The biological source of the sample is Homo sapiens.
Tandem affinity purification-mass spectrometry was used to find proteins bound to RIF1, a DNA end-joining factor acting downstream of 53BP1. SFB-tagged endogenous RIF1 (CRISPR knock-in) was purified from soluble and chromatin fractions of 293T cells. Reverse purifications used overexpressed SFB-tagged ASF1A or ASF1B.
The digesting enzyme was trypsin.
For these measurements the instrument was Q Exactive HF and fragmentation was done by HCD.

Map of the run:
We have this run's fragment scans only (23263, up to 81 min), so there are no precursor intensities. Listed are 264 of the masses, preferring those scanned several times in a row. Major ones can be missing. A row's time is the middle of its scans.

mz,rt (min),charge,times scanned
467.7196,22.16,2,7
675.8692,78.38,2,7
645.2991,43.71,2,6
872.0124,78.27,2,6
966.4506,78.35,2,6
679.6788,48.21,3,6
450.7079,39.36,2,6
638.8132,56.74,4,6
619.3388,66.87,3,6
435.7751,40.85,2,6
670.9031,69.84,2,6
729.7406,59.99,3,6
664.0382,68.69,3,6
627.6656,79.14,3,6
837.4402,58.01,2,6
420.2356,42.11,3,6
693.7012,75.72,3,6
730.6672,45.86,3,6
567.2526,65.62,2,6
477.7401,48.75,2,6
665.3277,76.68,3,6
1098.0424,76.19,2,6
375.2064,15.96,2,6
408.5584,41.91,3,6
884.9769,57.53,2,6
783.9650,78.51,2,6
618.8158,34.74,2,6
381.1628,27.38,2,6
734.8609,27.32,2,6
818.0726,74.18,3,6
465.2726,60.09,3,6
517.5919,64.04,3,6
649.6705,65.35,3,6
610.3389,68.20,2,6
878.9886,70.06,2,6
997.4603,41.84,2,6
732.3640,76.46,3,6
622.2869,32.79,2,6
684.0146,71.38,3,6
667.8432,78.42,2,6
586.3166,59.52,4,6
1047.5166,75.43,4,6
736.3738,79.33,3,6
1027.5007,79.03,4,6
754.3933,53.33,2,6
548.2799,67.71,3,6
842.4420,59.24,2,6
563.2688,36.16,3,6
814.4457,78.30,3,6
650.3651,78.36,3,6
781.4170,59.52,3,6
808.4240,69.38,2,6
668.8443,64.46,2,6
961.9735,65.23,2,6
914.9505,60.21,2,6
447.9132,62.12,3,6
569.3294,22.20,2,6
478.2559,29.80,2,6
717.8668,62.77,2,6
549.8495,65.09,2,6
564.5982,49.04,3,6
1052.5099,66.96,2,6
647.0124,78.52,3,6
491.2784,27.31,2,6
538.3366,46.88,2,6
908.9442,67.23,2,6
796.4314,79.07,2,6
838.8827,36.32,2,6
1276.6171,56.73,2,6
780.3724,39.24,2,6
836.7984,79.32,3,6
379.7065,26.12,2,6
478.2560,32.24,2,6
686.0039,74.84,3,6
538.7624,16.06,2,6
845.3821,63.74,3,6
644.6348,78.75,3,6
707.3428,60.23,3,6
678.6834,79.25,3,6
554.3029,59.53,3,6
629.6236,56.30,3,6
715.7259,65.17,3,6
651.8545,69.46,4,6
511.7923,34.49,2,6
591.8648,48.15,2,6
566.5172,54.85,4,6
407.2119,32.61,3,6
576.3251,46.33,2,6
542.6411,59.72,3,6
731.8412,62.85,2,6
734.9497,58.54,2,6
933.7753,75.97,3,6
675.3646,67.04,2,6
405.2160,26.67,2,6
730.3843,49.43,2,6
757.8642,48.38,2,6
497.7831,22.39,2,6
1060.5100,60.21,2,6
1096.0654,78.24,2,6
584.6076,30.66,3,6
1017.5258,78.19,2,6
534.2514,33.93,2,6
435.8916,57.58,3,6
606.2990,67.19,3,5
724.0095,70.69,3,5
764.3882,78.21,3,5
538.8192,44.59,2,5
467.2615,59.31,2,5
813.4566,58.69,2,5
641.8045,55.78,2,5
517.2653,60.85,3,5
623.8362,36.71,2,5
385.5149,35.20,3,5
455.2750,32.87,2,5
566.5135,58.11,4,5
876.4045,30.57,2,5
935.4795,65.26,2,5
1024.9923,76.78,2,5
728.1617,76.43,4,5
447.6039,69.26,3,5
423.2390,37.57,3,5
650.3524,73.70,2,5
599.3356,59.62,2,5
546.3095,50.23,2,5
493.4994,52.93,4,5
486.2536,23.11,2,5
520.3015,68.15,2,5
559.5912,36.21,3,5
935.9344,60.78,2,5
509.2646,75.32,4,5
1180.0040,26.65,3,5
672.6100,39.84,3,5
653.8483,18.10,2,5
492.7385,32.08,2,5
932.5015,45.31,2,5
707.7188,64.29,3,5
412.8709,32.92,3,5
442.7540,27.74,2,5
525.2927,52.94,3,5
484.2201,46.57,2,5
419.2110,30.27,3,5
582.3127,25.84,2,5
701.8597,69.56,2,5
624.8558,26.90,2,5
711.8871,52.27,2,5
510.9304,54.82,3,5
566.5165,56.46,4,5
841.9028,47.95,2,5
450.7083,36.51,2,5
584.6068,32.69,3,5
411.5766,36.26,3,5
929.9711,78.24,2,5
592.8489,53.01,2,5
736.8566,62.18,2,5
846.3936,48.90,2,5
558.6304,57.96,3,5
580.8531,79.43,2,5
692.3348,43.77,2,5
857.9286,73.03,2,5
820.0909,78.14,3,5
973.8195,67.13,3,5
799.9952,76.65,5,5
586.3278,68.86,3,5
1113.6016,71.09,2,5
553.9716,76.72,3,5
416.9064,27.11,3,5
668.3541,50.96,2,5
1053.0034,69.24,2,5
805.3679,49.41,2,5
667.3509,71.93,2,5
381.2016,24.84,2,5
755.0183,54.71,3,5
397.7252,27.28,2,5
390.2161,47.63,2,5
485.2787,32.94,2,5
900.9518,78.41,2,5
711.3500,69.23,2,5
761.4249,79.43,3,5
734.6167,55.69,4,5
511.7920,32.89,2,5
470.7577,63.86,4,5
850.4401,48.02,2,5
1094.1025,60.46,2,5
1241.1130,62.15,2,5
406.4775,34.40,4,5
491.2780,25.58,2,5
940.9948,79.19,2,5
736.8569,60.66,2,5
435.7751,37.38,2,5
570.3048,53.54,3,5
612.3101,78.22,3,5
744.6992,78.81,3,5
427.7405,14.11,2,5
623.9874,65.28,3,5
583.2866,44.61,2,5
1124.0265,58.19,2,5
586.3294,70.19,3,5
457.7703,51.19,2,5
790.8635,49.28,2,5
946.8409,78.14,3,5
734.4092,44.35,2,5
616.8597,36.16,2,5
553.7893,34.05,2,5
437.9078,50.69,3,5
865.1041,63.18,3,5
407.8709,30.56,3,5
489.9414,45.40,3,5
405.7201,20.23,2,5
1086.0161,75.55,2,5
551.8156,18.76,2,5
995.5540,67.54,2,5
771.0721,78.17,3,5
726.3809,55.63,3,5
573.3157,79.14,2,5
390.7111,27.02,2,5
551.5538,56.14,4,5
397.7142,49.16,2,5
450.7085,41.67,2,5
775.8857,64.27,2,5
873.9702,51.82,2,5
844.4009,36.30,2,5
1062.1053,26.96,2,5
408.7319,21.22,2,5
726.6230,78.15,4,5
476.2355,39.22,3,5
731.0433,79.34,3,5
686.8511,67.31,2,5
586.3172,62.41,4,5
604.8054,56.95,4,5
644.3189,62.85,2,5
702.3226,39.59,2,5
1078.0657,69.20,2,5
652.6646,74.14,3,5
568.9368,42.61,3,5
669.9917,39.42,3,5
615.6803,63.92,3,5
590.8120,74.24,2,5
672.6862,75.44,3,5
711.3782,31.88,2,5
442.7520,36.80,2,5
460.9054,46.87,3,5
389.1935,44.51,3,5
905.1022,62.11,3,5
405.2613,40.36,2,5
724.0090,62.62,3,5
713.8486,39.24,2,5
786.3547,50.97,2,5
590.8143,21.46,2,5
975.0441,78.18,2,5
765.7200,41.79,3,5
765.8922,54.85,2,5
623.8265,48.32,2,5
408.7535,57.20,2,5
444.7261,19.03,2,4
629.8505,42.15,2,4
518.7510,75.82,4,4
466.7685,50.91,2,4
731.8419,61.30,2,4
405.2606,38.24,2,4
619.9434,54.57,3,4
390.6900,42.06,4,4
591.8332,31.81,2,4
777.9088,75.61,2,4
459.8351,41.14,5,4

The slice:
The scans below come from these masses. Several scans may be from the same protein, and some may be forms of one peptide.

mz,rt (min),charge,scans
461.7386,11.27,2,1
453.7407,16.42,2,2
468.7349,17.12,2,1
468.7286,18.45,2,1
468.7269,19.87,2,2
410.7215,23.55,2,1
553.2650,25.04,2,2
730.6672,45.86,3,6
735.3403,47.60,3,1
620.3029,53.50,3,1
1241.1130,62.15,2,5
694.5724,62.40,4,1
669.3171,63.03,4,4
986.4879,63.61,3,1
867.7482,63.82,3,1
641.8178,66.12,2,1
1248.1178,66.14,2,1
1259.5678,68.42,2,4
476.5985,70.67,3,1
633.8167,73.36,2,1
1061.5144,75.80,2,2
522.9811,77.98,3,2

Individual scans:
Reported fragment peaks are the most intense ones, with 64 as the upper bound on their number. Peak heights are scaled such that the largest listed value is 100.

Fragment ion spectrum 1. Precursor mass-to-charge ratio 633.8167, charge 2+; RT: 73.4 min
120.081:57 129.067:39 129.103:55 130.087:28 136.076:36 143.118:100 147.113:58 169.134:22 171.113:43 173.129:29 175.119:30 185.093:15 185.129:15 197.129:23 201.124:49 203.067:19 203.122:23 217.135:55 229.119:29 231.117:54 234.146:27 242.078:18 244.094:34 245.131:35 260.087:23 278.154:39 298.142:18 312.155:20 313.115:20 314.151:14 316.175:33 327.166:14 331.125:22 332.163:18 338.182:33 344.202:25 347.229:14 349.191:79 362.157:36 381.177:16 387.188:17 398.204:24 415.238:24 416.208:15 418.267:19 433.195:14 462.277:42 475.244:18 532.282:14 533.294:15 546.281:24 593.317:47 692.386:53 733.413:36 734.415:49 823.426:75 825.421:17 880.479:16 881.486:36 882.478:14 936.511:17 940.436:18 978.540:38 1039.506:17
Peak identities:
147.113  y(1)
278.154  y(2)
349.191  y(3)
462.277  y(4)
593.317  y(5)
692.386  y(6)
823.426  y(7)
936.511  y(8)
129.067  b(2)
244.094  b(3)
331.125  b(4)
129.103  y(1)-H2O
130.087  y(1)-NH3
332.163  y(3)-NH3
338.182  y(6)-NH3^2
313.115  b(4)-H2O
242.078  internal GDS-H2O
260.087  internal GDS
344.202  internal LMV
362.157  internal MVM
415.238  internal VMIA
475.244  internal LMVM
Proposed sequence: AGDSLMVMIAMK
Certainty: 0.99
Could also be: none

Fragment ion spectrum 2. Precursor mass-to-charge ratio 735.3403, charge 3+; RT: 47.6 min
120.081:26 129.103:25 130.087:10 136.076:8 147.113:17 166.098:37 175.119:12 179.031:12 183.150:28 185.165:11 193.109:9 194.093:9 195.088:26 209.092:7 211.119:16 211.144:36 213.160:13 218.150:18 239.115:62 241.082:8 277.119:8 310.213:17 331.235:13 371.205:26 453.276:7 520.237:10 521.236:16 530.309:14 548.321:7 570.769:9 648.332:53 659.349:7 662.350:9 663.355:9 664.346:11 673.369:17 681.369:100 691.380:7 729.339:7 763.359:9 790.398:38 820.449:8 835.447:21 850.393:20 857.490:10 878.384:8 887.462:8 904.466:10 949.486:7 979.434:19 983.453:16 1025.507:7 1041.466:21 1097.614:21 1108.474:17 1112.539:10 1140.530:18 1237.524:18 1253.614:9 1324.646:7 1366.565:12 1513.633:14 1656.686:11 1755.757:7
Peak identities:
520.237  y(4)
648.332  y(5)
763.359  y(6)
850.393  y(7)
979.434  y(8)
1108.474  y(9)
1237.524  y(10)
1366.565  y(11)
1513.633  y(12)
1656.686  y(13)
1755.757  y(14)
878.384  y(14)^2
983.453  y(16)^2
239.115  b(2)
548.321  b(5)
691.380  b(6)
530.309  b(5)-H2O
673.369  b(6)-H2O
949.486  b(8)-H2O
211.119  a(2)
729.339  prec-H2O^3
310.213  internal PLV
120.081  immonium F
Proposed sequence: HTPLVE[Methyl]FEEEESDKRESE
Certainty: 0.90
Could also be: none

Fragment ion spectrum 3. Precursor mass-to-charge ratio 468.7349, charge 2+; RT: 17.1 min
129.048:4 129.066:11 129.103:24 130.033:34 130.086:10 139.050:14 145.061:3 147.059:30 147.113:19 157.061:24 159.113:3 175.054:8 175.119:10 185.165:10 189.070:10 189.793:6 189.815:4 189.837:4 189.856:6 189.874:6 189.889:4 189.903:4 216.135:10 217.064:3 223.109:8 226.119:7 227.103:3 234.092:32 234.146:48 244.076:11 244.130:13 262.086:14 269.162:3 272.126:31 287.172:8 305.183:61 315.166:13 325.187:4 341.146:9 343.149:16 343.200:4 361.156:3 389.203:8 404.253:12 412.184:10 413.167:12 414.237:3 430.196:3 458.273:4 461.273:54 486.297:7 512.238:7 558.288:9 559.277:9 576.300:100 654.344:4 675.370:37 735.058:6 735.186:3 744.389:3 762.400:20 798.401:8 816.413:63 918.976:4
Peak identities:
147.113  y(1)
234.146  y(2)
305.183  y(3)
404.253  y(4)
461.273  y(5)
576.300  y(6)
675.370  y(7)
762.400  y(8)
262.086  b(2)
361.156  b(3)
129.103  y(1)-H2O
130.086  y(1)-NH3
216.135  y(2)-H2O
287.172  y(3)-H2O
558.288  y(6)-H2O
559.277  y(6)-NH3
744.389  y(8)-H2O
244.076  b(2)-H2O
343.149  b(3)-H2O
147.059  a(1)
234.092  a(2)
272.126  internal VN[+0.9840]G
315.166  internal GVAS
Proposed sequence: C[+71.0371]SVN[+0.9840]GVASK
Certainty: 0.90
Could also be: none

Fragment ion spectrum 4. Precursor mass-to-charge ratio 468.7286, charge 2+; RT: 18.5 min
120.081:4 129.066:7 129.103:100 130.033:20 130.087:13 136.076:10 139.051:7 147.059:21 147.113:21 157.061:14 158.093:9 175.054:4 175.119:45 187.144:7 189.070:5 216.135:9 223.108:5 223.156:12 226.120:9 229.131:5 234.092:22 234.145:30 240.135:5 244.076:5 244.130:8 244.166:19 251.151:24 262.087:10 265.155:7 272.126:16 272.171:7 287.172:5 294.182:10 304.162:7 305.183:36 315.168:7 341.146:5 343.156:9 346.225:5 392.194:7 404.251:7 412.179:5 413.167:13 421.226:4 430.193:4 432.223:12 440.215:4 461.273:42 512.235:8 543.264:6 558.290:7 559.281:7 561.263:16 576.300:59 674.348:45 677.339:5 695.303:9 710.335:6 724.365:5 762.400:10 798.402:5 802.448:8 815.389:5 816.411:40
The same precursor as scan 3. The peaks in common include scan 3's b(2), y(1), y(2), y(3), y(4), y(5), y(6) and y(8).
Peak identities:
147.113  y(1)
234.145  y(2)
305.183  y(3)
404.251  y(4)
461.273  y(5)
576.300  y(6)
762.400  y(8)
262.087  b(2)
129.103  y(1)-H2O
130.087  y(1)-NH3
216.135  y(2)-H2O
287.172  y(3)-H2O
558.290  y(6)-H2O
244.076  b(2)-H2O
147.059  a(1)
234.092  a(2)
272.126  internal VN[+0.9840]G
315.168  internal GVAS
Proposed sequence: C[+71.0371]SVN[+0.9840]GVASK
Certainty: 0.90
Could also be: none

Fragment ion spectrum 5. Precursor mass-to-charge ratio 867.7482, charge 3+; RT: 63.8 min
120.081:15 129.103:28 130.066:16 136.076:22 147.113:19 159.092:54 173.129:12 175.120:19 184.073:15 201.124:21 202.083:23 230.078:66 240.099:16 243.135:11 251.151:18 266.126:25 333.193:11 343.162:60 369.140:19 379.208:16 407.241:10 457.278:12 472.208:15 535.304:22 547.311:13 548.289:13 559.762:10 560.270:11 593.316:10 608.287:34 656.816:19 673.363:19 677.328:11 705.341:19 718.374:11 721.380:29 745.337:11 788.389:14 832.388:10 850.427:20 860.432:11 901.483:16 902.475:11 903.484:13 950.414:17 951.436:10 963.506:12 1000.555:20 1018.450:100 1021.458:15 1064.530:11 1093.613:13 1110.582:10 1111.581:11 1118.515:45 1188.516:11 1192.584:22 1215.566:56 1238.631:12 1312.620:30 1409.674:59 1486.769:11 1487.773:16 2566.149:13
Peak identities:
147.113  y(1)
333.193  y(2)
548.289  y(5)
677.328  y(6)
950.414  y(9)
1021.458  y(10)
1118.515  y(11)
559.762  y(11)^2
1215.566  y(12)
608.287  y(12)^2
1312.620  y(13)
656.816  y(13)^2
1409.674  y(14)
705.341  y(14)^2
230.078  b(2)
343.162  b(3)
472.208  b(4)
1064.530  b(9)
1192.584  b(10)
129.103  y(1)-H2O
202.083  a(2)
243.135  internal IE
251.151  internal LH
266.126  internal HQ
379.208  internal LHQ
407.241  internal GVLH
159.092  immonium W
Proposed sequence: NDIEWGVLHQPPPPAGSEEGSAWK
Certainty: 0.98
Could also be: none

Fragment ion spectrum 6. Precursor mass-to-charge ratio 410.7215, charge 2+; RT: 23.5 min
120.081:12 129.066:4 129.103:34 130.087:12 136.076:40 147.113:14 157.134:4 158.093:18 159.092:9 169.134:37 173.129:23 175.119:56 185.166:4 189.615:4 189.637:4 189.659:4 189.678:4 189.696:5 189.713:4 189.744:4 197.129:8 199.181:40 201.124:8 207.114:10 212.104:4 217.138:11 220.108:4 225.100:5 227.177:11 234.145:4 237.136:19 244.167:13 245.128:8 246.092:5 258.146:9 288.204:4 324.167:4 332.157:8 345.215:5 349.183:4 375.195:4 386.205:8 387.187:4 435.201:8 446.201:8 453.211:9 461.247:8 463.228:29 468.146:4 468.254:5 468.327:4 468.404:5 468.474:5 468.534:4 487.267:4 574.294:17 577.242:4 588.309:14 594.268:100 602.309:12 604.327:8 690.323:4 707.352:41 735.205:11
Peak identities:
175.119  y(1)
349.183  y(3)
463.228  y(4)
594.268  y(5)
707.352  y(6)
227.177  b(2)
158.093  y(1)-NH3
245.128  y(2)-NH3
332.157  y(3)-NH3
446.201  y(4)-NH3
577.242  y(5)-NH3
690.323  y(6)-NH3
199.181  a(2)
246.092  internal MN
Proposed sequence: ILMNSSR
Certainty: 0.99
Could also be: none

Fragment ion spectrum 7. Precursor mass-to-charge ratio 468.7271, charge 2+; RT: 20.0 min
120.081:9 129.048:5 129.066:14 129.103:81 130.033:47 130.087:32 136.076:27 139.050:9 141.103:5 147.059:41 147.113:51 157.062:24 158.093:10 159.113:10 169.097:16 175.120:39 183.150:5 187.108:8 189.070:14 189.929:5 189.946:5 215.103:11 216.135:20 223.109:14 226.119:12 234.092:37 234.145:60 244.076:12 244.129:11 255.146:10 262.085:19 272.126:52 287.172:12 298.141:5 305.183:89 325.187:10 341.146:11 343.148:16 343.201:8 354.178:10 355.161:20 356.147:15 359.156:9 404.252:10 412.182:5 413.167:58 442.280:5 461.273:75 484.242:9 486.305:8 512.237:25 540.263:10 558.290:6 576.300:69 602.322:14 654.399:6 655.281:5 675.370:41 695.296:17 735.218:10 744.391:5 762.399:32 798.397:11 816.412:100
The same precursor as scan 4, but 2 min later. Recurring here: scan 4's b(2), y(1), y(2), y(3), y(4), y(5), y(6) and y(8).
Peak identities:
147.113  y(1)
234.145  y(2)
305.183  y(3)
404.252  y(4)
461.273  y(5)
576.300  y(6)
675.370  y(7)
762.399  y(8)
262.085  b(2)
129.103  y(1)-H2O
130.087  y(1)-NH3
216.135  y(2)-H2O
287.172  y(3)-H2O
558.290  y(6)-H2O
744.391  y(8)-H2O
244.076  b(2)-H2O
343.148  b(3)-H2O
147.059  a(1)
234.092  a(2)
159.113  internal SV-CO
169.097  internal SV-H2O
187.108  internal SV
215.103  internal VN[+0.9840]
272.126  internal VN[+0.9840]G
359.156  internal SVN[+0.9840]G
Proposed sequence: C[+71.0371]SVN[+0.9840]GVASK
Certainty: 0.90
Could also be: none

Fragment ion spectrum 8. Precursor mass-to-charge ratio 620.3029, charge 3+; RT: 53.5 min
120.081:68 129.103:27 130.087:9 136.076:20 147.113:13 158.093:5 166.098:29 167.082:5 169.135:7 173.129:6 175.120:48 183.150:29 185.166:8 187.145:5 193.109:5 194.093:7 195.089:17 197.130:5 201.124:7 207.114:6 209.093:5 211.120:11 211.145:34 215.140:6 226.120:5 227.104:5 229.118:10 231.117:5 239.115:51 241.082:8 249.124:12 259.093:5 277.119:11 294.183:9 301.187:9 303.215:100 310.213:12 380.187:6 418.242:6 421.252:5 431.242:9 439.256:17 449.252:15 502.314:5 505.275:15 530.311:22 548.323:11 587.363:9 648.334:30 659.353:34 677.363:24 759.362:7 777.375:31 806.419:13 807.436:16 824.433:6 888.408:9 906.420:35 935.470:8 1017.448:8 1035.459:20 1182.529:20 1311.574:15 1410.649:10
Against scan 2, the neutral mass is about 345.11 Da lighter. Recurring here: that scan's b(2) and b(5). Shifted by that mass: that scan's y(4) to 175.120 (y(1) here), y(5) to 303.215 (y(2) here), y(6) to 418.242 (y(3) here), y(7) to 505.275 (y(4) here), y(13) to 1311.574 (y(10) here).
Peak identities:
175.120  y(1)
303.215  y(2)
418.242  y(3)
505.275  y(4)
648.334  y(5)
777.375  y(6)
906.420  y(7)
1035.459  y(8)
1182.529  y(9)
1311.574  y(10)
1410.649  y(11)
239.115  b(2)
449.252  b(4)
548.323  b(5)
677.363  b(6)
824.433  b(7)
158.093  y(1)-NH3
759.362  y(6)-H2O
380.187  y(6)-H2O^2
888.408  y(7)-H2O
1017.448  y(8)-H2O
431.242  b(4)-H2O
530.311  b(5)-H2O
659.353  b(6)-H2O
806.419  b(7)-H2O
935.470  b(8)-H2O
211.120  a(2)
183.150  internal PL-CO
201.124  internal VE-CO
211.145  internal PL
229.118  internal VE
241.082  internal EE-H2O
249.124  internal EF-CO
259.093  internal EE
277.119  internal EF
310.213  internal PLV
439.256  internal PLVE
120.081  immonium F
Proposed sequence: HTPLVEFEEEE[Methyl]SDKR
Certainty: 0.90
Could also be: none

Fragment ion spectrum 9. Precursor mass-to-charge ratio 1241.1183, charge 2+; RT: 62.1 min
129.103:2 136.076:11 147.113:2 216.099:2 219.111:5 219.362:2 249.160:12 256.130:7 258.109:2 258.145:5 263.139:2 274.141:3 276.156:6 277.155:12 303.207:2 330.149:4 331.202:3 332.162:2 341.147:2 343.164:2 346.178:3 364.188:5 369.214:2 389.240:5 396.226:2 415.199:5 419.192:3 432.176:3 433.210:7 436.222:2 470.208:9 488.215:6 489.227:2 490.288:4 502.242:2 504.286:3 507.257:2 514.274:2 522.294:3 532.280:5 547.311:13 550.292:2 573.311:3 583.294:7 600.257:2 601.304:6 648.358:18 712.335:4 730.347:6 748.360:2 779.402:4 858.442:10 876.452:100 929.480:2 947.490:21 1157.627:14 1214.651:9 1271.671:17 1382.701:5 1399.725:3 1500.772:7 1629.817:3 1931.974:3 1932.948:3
Peak identities:
147.113  y(1)
276.156  y(2)
389.240  y(3)
490.288  y(4)
547.311  y(5)
648.358  y(6)
779.402  y(7)
876.452  y(8)
947.490  y(9)
1157.627  y(11)
1214.651  y(12)
1271.671  y(13)
1399.725  y(14)
1500.772  y(15)
1629.817  y(16)
277.155  b(2)
364.188  b(3)
550.292  b(5)
129.103  y(1)-H2O
258.145  y(2)-H2O
858.442  y(8)-H2O
929.480  y(9)-H2O
1382.701  y(14)-NH3
346.178  b(3)-H2O
433.210  b(4)-H2O
532.280  b(5)-H2O
249.160  a(2)
522.294  a(5)
216.099  internal SQ
256.130  internal SSV-H2O
258.109  internal QE
274.141  internal SSV
330.149  internal PMT
432.176  internal SSQE
488.215  internal PMTGT
601.304  internal PMTGTI
136.076  immonium Y
Proposed sequence: YLSSVSSQETQGGPLAPMTGTIEK
Certainty: 0.99
Could also be: none

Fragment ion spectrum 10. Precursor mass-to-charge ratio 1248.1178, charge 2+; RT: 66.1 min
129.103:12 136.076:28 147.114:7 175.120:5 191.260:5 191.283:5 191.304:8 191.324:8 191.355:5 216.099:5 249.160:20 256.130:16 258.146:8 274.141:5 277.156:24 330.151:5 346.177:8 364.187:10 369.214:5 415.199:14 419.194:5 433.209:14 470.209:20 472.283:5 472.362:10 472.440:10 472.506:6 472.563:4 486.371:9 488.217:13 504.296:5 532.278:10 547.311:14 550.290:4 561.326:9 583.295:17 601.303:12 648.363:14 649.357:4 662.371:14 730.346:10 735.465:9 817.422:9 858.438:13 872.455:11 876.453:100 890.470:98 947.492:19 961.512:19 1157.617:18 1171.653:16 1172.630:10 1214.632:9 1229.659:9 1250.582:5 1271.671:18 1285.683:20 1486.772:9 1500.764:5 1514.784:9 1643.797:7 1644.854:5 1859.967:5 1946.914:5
Compared with scan 9, the neutral mass is about 14.00 Da heavier. Recurring here: that scan's y(5), y(6), y(8), y(9), y(11), y(12), y(13) and y(15).
Peak identities:
147.114  y(1)
547.311  y(5)
648.363  y(6)
876.453  y(8)
947.492  y(9)
1157.617  y(11)
1214.632  y(12)
1271.671  y(13)
1500.764  y(15)
277.156  b(2)
364.187  b(3)
550.290  b(5)
129.103  y(1)-H2O
258.146  y(2)-H2O
472.283  y(4)-H2O
858.438  y(8)-H2O
346.177  b(3)-H2O
433.209  b(4)-H2O
532.278  b(5)-H2O
249.160  a(2)
216.099  internal SQ
256.130  internal SSV-H2O
274.141  internal SSV
330.151  internal PMT
488.217  internal PMTGT
601.303  internal PMTGTI
136.076  immonium Y
Proposed sequence: YLSSVSSQE[Methyl]TQGGPLAPMTGTIEK
Certainty: 0.65
Could also be: YLSSVSSQETQGGPLAPMTGTIE[Methyl]K (confidence 0.05)

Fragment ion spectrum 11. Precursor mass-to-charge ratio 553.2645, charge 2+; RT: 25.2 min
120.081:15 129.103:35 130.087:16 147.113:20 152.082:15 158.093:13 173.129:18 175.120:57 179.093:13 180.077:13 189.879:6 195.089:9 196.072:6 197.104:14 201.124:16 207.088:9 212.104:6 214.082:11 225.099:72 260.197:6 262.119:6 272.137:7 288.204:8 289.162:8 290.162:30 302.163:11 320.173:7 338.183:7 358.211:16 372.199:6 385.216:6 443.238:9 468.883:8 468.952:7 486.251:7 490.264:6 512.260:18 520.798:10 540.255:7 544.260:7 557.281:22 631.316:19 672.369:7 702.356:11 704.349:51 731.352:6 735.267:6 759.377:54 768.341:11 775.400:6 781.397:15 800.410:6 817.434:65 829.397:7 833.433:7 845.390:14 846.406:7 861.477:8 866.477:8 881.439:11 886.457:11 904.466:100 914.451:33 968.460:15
Peak identities:
175.120  y(1)
289.162  y(2)
768.341  y(6)
881.439  y(7)
968.460  y(8)
225.099  b(2)
338.183  b(3)
158.093  y(1)-NH3
272.137  y(2)-NH3
372.199  y(3)-CH4SO
443.238  y(4)-CH4SO
557.281  y(5)-CH4SO
704.349  y(6)-CH4SO
817.434  y(7)-CH4SO
904.466  y(8)-CH4SO
207.088  b(2)-H2O
320.173  b(3)-H2O
197.104  a(2)
544.260  prec-H2O^2
120.081  immonium F
Proposed sequence: HSLFNAM[Oxidation]NR
Certainty: 0.99
Could also be: none

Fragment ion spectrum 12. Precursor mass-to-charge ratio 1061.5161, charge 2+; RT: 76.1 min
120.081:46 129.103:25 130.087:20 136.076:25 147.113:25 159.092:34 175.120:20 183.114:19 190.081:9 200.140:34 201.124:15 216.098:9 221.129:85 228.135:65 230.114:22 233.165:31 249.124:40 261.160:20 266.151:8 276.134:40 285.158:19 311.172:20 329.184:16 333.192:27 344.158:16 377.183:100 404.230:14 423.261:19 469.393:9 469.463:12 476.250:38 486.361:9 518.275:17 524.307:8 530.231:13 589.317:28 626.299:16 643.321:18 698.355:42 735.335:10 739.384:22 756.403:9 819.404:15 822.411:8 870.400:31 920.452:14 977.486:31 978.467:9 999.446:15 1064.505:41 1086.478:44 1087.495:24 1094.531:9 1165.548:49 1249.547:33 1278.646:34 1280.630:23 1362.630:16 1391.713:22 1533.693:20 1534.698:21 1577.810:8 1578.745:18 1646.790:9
Peak identities:
147.113  y(1)
423.261  y(3)
524.307  y(4)
698.355  y(5)
870.400  y(7)
999.446  y(8)
1086.478  y(9)
1249.547  y(10)
1362.630  y(11)
1533.693  y(13)
1646.790  y(14)
249.124  b(2)
377.183  b(3)
476.250  b(4)
129.103  y(1)-H2O
130.087  y(1)-NH3
221.129  a(2)
285.158  internal LGN
120.081  immonium F
136.076  immonium Y
1534.698  y(13) iso1
Proposed sequence: TFQVLGNLYSEGDC[+71.0371]TYLK
Certainty: 0.90
Could also be: none

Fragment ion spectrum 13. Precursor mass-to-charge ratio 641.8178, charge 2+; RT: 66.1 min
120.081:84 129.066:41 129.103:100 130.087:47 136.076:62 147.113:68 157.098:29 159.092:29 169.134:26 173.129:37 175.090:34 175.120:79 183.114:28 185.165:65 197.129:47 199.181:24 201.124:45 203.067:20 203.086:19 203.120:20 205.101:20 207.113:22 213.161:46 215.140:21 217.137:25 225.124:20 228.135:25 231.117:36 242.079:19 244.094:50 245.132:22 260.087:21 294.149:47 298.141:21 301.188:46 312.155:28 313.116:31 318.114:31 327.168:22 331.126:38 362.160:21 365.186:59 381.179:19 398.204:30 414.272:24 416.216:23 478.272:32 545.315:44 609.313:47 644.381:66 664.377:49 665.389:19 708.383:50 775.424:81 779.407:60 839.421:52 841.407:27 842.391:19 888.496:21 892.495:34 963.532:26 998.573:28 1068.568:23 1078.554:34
Against scan 1, the neutral mass is about 16.00 Da heavier. The peaks in common include scan 1's b(2), b(3), b(4) and y(1). Shifted by that mass: scan 1's y(2) to 294.149, y(3) to 365.186, y(4) to 478.272, y(5) to 609.313, y(6) to 708.383.
Peak identities:
147.113  y(1)
294.149  y(2)
365.186  y(3)
478.272  y(4)
609.313  y(5)
708.383  y(6)
839.421  y(7)
129.066  b(2)
244.094  b(3)
331.126  b(4)
129.103  y(1)-H2O
130.087  y(1)-NH3
301.188  y(3)-CH4SO
414.272  y(4)-CH4SO
545.315  y(5)-CH4SO
644.381  y(6)-CH4SO
775.424  y(7)-CH4SO
313.116  b(4)-H2O
242.079  internal GDS-H2O
260.087  internal GDS
362.160  internal MVM
Proposed sequence: AGDSLMVMIAM[Oxidation]K
Certainty: 0.99
Could also be: none

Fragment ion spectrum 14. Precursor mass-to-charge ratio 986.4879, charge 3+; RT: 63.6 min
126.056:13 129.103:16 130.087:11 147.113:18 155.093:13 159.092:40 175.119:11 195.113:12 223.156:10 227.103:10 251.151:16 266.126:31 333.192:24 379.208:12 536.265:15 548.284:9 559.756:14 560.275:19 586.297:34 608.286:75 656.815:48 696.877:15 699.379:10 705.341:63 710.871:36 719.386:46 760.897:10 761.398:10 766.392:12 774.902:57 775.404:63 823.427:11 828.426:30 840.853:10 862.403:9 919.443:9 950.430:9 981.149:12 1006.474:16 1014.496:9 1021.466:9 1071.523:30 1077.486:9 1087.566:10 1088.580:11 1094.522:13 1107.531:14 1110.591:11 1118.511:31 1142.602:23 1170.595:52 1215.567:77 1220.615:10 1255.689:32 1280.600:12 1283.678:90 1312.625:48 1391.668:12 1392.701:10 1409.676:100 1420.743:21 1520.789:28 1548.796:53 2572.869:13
Against scan 5, the neutral mass is about 356.22 Da heavier. The peaks in common include that scan's y(11), y(11)^2, y(12), y(12)^2, y(13), y(13)^2, y(14) and y(14)^2. Shifted by that mass: scan 5's b(2) to 586.297 (b(5) here), b(3) to 699.379 (b(6) here), b(4) to 828.426 (b(7) here), b(9) to 1420.743 (b(12) here), b(10) to 1548.796 (b(13) here).
Peak identities:
147.113  y(1)
333.192  y(2)
548.284  y(5)
950.430  y(9)
1021.466  y(10)
1118.511  y(11)
559.756  y(11)^2
1215.567  y(12)
608.286  y(12)^2
1312.625  y(13)
656.815  y(13)^2
1409.676  y(14)
705.341  y(14)^2
586.297  b(5)
699.379  b(6)
828.426  b(7)
1014.496  b(8)
1071.523  b(9)
536.265  b(9)^2
1170.595  b(10)
1283.678  b(11)
1420.743  b(12)
710.871  b(12)^2
1548.796  b(13)
774.902  b(13)^2
823.427  b(14)^2
129.103  y(1)-H2O
130.087  y(1)-NH3
1391.668  y(14)-H2O
766.392  b(13)-NH3^2
1142.602  a(10)
1255.689  a(11)
195.113  internal PP
223.156  internal LH-CO
251.151  internal LH
266.126  internal HQ
379.208  internal LHQ
159.092  immonium W
775.404  b(13)^2 iso1
Proposed sequence: SIRNDIEWGVLHQPPPPAGSEEGSAWK
Certainty: 0.99
Could also be: none

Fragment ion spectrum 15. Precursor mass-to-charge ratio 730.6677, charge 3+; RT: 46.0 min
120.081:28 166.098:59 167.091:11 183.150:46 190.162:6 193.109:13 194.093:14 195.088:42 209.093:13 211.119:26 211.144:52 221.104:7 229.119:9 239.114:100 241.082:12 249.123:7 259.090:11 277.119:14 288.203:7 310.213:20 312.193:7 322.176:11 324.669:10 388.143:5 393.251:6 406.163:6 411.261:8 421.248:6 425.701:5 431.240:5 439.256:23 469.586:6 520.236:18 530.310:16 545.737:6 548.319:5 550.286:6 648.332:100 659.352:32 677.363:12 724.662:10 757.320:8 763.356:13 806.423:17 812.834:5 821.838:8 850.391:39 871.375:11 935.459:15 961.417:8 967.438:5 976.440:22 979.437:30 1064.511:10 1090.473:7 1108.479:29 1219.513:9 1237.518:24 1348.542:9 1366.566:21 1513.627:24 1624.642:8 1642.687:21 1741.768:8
Against scan 2, the neutral mass is about 14.02 Da lighter. Recurring here: that scan's y(5), y(6), y(7), y(8), y(9), y(10), y(11) and y(12). Moved by the same mass, divided by the ion's charge: that scan's b(6) to 677.363, y(13) to 1642.687, y(14) to 1741.768, y(14)^2 to 871.375, y(16)^2 to 976.440.
Peak identities:
520.236  y(4)
648.332  y(5)
324.669  y(5)^2
763.356  y(6)
850.391  y(7)
425.701  y(7)^2
979.437  y(8)
1108.479  y(9)
1237.518  y(10)
1366.566  y(11)
1513.627  y(12)
757.320  y(12)^2
1642.687  y(13)
821.838  y(13)^2
1741.768  y(14)
871.375  y(14)^2
976.440  y(16)^2
239.114  b(2)
548.319  b(5)
677.363  b(6)
961.417  y(8)-H2O
1090.473  y(9)-H2O
545.737  y(9)-H2O^2
1219.513  y(10)-H2O
1348.542  y(11)-H2O
1624.642  y(13)-H2O
812.834  y(13)-H2O^2
967.438  y(16)-H2O^2
221.104  b(2)-H2O
431.240  b(4)-H2O
530.310  b(5)-H2O
659.352  b(6)-H2O
806.423  b(7)-H2O
935.459  b(8)-H2O
1064.511  b(9)-H2O
211.119  a(2)
724.662  prec-H2O^3
183.150  internal PL-CO
211.144  internal PL
229.119  internal VE
241.082  internal EE-H2O
249.123  internal EF-CO
259.090  internal EE
277.119  internal EF
310.213  internal PLV
312.193  internal TPL
406.163  internal EFE
411.261  internal TPLV
439.256  internal PLVE
120.081  immonium F
Proposed sequence: HTPLVEFEEEESDKRESE
Certainty: 0.99
Could also be: none

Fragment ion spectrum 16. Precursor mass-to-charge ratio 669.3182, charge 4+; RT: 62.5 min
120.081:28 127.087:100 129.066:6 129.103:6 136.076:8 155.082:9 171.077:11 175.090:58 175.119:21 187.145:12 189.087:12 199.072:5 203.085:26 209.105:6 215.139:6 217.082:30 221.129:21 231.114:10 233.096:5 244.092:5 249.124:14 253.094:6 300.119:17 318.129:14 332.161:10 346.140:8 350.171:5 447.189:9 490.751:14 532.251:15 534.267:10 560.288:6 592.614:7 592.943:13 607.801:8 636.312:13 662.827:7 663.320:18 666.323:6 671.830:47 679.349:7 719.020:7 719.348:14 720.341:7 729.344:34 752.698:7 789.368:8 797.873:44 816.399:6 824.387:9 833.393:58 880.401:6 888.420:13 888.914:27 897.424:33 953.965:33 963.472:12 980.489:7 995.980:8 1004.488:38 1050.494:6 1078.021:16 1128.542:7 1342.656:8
Peak identities:
175.119  y(1)
980.489  y(9)
490.751  y(9)^2
534.267  y(10)^2
607.801  y(11)^2
1342.656  y(12)
671.830  y(12)^2
729.344  y(13)^2
797.873  y(14)^2
532.251  y(14)^3
833.393  y(15)^2
897.424  y(16)^2
953.965  y(17)^2
636.312  y(17)^3
1004.488  y(18)^2
1078.021  y(19)^2
719.020  y(19)^3
1128.542  y(20)^2
752.698  y(20)^3
203.085  b(2)
719.348  y(7)-NH3
963.472  y(9)-NH3
1050.494  y(10)-NH3
662.827  y(12)-H2O^2
663.320  y(12)-NH3^2
720.341  y(13)-H2O^2
789.368  y(14)-NH3^2
824.387  y(15)-H2O^2
888.420  y(16)-H2O^2
888.914  y(16)-NH3^2
995.980  y(18)-NH3^2
175.090  a(2)
187.145  internal TL-CO
189.087  internal TD-CO
199.072  internal TD-H2O
209.105  internal AH
215.139  internal TL
217.082  internal TD
221.129  internal TF-CO
231.114  internal TF-H2O
233.096  internal MT
244.092  internal DQ
249.124  internal TF
253.094  internal HD
300.119  internal TDT-H2O
318.129  internal TDT
332.161  internal FSP
350.171  internal TFT
120.081  immonium F
Proposed sequence: AMTDTFTLQAHDQFSPFSSSSGRR
Certainty: 0.99
Could also be: none

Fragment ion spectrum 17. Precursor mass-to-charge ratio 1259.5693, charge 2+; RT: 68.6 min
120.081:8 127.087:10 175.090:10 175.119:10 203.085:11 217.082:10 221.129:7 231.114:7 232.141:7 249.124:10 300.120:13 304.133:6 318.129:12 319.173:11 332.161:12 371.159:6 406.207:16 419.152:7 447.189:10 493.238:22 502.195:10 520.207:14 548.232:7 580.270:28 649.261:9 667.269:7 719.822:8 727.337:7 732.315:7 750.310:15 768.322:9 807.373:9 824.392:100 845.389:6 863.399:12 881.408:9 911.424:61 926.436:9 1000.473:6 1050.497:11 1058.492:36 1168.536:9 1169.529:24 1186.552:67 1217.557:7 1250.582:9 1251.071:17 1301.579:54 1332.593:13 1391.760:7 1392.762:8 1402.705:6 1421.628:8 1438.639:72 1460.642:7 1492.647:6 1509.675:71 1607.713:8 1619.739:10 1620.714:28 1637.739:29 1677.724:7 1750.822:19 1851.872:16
Compared with scan 16, this peptide measures about 156.12 Da lighter. Shared peaks include scan 16's b(2) and y(1). Moved by the same mass, divided by the ion's charge: that scan's y(12) to 1186.552 (y(11) here), y(14)^2 to 719.822 (y(13)^2 here), y(18)^2 to 926.436 (y(17)^2 here), y(20)^2 to 1050.497 (y(19)^2 here).
Peak identities:
175.119  y(1)
232.141  y(2)
319.173  y(3)
406.207  y(4)
493.238  y(5)
580.270  y(6)
727.337  y(7)
824.392  y(8)
911.424  y(9)
1058.492  y(10)
1186.552  y(11)
1301.579  y(12)
1438.639  y(13)
719.822  y(13)^2
1509.675  y(14)
1637.739  y(15)
1750.822  y(16)
1851.872  y(17)
926.436  y(17)^2
1050.497  y(19)^2
203.085  b(2)
304.133  b(3)
520.207  b(5)
768.322  b(7)
881.408  b(8)
1217.557  b(11)
1332.593  b(12)
1460.642  b(13)
1607.713  b(14)
807.373  y(8)-NH3
1168.536  y(11)-H2O
1169.529  y(11)-NH3
1492.647  y(14)-NH3
1619.739  y(15)-H2O
1620.714  y(15)-NH3
502.195  b(5)-H2O
649.261  b(6)-H2O
750.310  b(7)-H2O
863.399  b(8)-H2O
1677.724  b(15)-NH3
175.090  a(2)
1251.071  prec-NH3^2
217.082  internal TD
221.129  internal TF-CO
231.114  internal TF-H2O
249.124  internal TF
300.120  internal TDT-H2O
318.129  internal TDT
332.161  internal FSP
120.081  immonium F
Proposed sequence: AMTDTFTLQAHDQFSPFSSSSGR
Certainty: 0.99
Could also be: none

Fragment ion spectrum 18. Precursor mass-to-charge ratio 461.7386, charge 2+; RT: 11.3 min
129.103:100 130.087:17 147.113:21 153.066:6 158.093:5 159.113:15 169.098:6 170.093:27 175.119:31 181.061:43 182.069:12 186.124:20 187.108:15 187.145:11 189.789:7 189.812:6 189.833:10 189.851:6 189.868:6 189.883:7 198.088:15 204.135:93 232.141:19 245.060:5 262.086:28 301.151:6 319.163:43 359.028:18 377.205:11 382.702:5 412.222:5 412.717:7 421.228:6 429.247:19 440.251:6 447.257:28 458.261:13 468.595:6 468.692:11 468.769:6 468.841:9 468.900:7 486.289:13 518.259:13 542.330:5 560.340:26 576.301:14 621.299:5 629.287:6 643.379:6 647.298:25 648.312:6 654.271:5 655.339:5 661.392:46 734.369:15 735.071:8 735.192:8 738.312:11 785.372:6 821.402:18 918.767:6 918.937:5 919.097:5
Peak identities:
147.113  y(1)
204.135  y(2)
319.163  y(3)
447.257  y(4)
560.340  y(5)
661.392  y(6)
262.086  b(2)
129.103  y(1)-H2O
130.087  y(1)-NH3
186.124  y(2)-H2O
187.108  y(2)-NH3
301.151  y(3)-H2O
429.247  y(4)-H2O
542.330  y(5)-H2O
643.379  y(6)-H2O
198.088  b(2)-CH4SO
245.060  b(2)-NH3
412.222  b(4)-CH4SO
655.339  b(6)-CH4SO
458.261  internal TLKD
Proposed sequence: NM[Oxidation]TLKDGK
Certainty: 0.99
Could also be: none

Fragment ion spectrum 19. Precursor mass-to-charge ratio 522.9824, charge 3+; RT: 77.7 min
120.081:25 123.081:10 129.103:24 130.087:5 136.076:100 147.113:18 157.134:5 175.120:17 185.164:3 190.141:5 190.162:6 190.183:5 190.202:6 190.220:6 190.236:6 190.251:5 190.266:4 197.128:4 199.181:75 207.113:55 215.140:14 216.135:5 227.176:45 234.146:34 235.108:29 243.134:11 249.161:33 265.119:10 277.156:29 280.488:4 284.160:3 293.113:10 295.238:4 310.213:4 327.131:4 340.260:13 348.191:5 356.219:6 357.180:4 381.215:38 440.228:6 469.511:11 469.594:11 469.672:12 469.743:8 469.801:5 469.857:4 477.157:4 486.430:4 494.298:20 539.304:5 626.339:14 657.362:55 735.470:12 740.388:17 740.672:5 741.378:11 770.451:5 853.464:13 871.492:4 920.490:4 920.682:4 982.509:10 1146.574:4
Peak identities:
147.113  y(1)
234.146  y(2)
381.215  y(3)
494.298  y(4)
657.362  y(5)
770.451  y(6)
871.492  y(7)
227.176  b(2)
340.260  b(3)
129.103  y(1)-H2O
130.087  y(1)-NH3
216.135  y(2)-H2O
199.181  a(2)
197.128  internal TI-H2O
215.140  internal TI
243.134  internal LE
249.161  internal IY-CO
277.156  internal IY
356.219  internal ILE
357.180  internal LEN
120.081  immonium F
136.076  immonium Y
Proposed sequence: LIILENTIYLFSK
Certainty: 0.90
Could also be: none
Likely co-fragmented peptide: AYIAYELNSVQHR [z=3] - y(1) 175.120, b(2) 235.108, b(3) 348.191, y(4) 539.304, y(5) 626.339, y(7) 853.464, y(8) 982.509

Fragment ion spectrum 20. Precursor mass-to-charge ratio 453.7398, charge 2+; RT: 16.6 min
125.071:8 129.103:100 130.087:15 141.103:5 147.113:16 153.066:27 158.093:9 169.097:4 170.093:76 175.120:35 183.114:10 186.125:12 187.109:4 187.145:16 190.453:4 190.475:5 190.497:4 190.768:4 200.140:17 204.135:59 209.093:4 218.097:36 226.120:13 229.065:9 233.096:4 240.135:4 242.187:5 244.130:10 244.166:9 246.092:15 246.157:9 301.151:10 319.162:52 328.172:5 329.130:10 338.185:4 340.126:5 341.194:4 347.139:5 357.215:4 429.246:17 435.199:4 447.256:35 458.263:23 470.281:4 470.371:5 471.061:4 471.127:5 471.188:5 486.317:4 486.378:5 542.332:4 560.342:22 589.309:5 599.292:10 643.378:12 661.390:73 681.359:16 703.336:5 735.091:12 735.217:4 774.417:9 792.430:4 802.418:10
Relative to scan 18, this peptide measures about 16.00 Da lighter. The peaks in common include that scan's y(1), y(2), y(3), y(4), y(5) and y(6). Moved by the same mass: scan 18's b(2) to 246.092.
Peak identities:
147.113  y(1)
204.135  y(2)
319.162  y(3)
447.256  y(4)
560.342  y(5)
661.390  y(6)
792.430  y(7)
246.092  b(2)
347.139  b(3)
129.103  y(1)-H2O
130.087  y(1)-NH3
186.125  y(2)-H2O
187.109  y(2)-NH3
301.151  y(3)-H2O
429.246  y(4)-H2O
542.332  y(5)-H2O
643.378  y(6)-H2O
774.417  y(7)-H2O
229.065  b(2)-NH3
329.130  b(3)-H2O
218.097  a(2)
233.096  internal MT
242.187  internal LK
244.130  internal KD
357.215  internal LKD
458.263  internal TLKD
Proposed sequence: NMTLKDGK
Certainty: 0.99
Could also be: none

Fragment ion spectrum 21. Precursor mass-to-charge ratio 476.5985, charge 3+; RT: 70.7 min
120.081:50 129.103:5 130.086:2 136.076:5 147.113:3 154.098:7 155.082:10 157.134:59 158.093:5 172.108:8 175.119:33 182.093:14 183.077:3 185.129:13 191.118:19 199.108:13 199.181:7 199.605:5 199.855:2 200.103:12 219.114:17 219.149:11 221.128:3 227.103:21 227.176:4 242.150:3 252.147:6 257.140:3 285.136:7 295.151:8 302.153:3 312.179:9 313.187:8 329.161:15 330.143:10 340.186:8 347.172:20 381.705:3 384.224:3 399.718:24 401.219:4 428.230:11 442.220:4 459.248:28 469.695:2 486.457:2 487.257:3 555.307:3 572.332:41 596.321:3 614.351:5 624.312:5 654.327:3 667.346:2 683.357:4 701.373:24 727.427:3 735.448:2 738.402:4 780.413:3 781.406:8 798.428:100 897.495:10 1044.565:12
Peak identities:
175.119  y(1)
312.179  y(2)
459.248  y(3)
572.332  y(4)
701.373  y(5)
798.428  y(6)
399.718  y(6)^2
897.495  y(7)
1044.565  y(8)
185.129  b(2)
313.187  b(3)
384.224  b(4)
158.093  y(1)-NH3
295.151  y(2)-NH3
442.220  y(3)-NH3
555.307  y(4)-NH3
780.413  y(6)-H2O
781.406  y(6)-NH3
157.134  a(2)
172.108  internal QA-CO
191.118  internal AF-CO
199.108  internal PE-CO
200.103  internal QA
219.114  internal AF
227.103  internal PE
242.150  internal IQ
257.140  internal FH-CO
285.136  internal FH
340.186  internal PEI
347.172  internal QAF
487.257  internal PEIF
624.312  internal PEIFH
120.081  immonium F
Proposed sequence: AIQAFVPEIFHR
Certainty: 0.99
Could also be: none

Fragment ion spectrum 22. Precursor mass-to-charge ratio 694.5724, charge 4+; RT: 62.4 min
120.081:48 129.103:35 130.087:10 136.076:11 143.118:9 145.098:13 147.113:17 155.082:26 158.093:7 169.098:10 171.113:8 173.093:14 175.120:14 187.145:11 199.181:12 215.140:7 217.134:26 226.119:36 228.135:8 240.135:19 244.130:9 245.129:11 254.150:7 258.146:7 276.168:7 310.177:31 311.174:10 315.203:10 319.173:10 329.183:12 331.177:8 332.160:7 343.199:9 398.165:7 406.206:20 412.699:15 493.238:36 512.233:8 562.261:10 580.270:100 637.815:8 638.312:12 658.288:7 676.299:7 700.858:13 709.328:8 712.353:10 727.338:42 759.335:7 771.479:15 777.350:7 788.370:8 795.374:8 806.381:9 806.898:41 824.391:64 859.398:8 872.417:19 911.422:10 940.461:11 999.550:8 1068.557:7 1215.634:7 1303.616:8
Against scan 17, this peptide measures about 257.14 Da heavier. Recurring here: that scan's y(1), y(3), y(4), y(5), y(6), y(7), y(8) and y(9). Moved by the same mass: scan 17's b(5) to 777.350 (b(7) here).
Peak identities:
175.120  y(1)
319.173  y(3)
406.206  y(4)
493.238  y(5)
580.270  y(6)
727.338  y(7)
824.391  y(8)
412.699  y(8)^2
911.422  y(9)
258.146  b(2)
329.183  b(3)
676.299  b(6)
777.350  b(7)
795.374  b(14)^2
859.398  b(15)^2
158.093  y(1)-NH3
562.261  y(6)-H2O
709.328  y(7)-H2O
806.381  y(8)-H2O
240.135  b(2)-H2O
311.174  b(3)-H2O
658.288  b(6)-H2O
759.335  b(7)-H2O
187.145  internal TL-CO
215.140  internal TL
217.134  internal PF-CO
245.129  internal PF
332.160  internal FSP
343.199  internal TLQ
120.081  immonium F
Proposed sequence: EKAMTDTFTLQAHDQFSPFSSSSGR
Certainty: 0.99
Could also be: none

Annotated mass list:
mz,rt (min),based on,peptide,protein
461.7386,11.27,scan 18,NM[Oxidation]TLKDGK,MCCC1
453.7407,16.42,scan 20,NMTLKDGK,MCCC1
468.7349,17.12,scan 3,C[+71.0371]SVN[+0.9840]GVASK,MCCC1
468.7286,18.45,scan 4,C[+71.0371]SVN[+0.9840]GVASK,MCCC1
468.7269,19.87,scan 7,C[+71.0371]SVN[+0.9840]GVASK,MCCC1
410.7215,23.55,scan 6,ILMNSSR,GFM1
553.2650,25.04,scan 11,HSLFNAM[Oxidation]NR,MID1IP1
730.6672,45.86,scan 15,HTPLVEFEEEESDKRESE,MCCC1
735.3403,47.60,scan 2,HTPLVE[Methyl]FEEEESDKRESE,MCCC1
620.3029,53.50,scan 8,HTPLVEFEEEE[Methyl]SDKR,MCCC1
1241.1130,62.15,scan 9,YLSSVSSQETQGGPLAPMTGTIEK,MCCC1
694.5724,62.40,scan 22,EKAMTDTFTLQAHDQFSPFSSSSGR,MCCC1
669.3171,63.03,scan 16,AMTDTFTLQAHDQFSPFSSSSGRR,MCCC1
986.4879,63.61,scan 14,SIRNDIEWGVLHQPPPPAGSEEGSAWK,MID1IP1
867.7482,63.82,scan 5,NDIEWGVLHQPPPPAGSEEGSAWK,MID1IP1
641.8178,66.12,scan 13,AGDSLMVMIAM[Oxidation]K,MCCC1
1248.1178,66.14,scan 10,YLSSVSSQE[Methyl]TQGGPLAPMTGTIEK (uncertain),"MCCC1, if the peptide is right"
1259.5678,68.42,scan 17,AMTDTFTLQAHDQFSPFSSSSGR,MCCC1
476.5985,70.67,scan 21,AIQAFVPEIFHR,TOP3A
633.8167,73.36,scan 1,AGDSLMVMIAMK,MCCC1
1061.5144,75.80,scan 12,TFQVLGNLYSEGDC[+71.0371]TYLK,MCCC1
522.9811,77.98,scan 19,LIILENTIYLFSK,MCCC1

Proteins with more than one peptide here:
- Scans 1, 2, 3, 4, 7, 8, 9, 12, 13, 15, 16, 17, 18, 19, 20 and 22: 11 peptides of Methylcrotonoyl-CoA carboxylase subunit alpha, mitochondrial (MCCC1, Q96RQ3). These scans cover residues 519-544, 552-559, 582-608, 611-623, 636-659, 670-681 and 708-725 of its 725 residues. Scan 10 may belong here too.
- Scans 5, 11 and 14: 3 peptides of Mid1-interacting protein 1 (MID1IP1, Q9NPA3). These scans cover residues 12-20 and 96-122 of its 183 residues.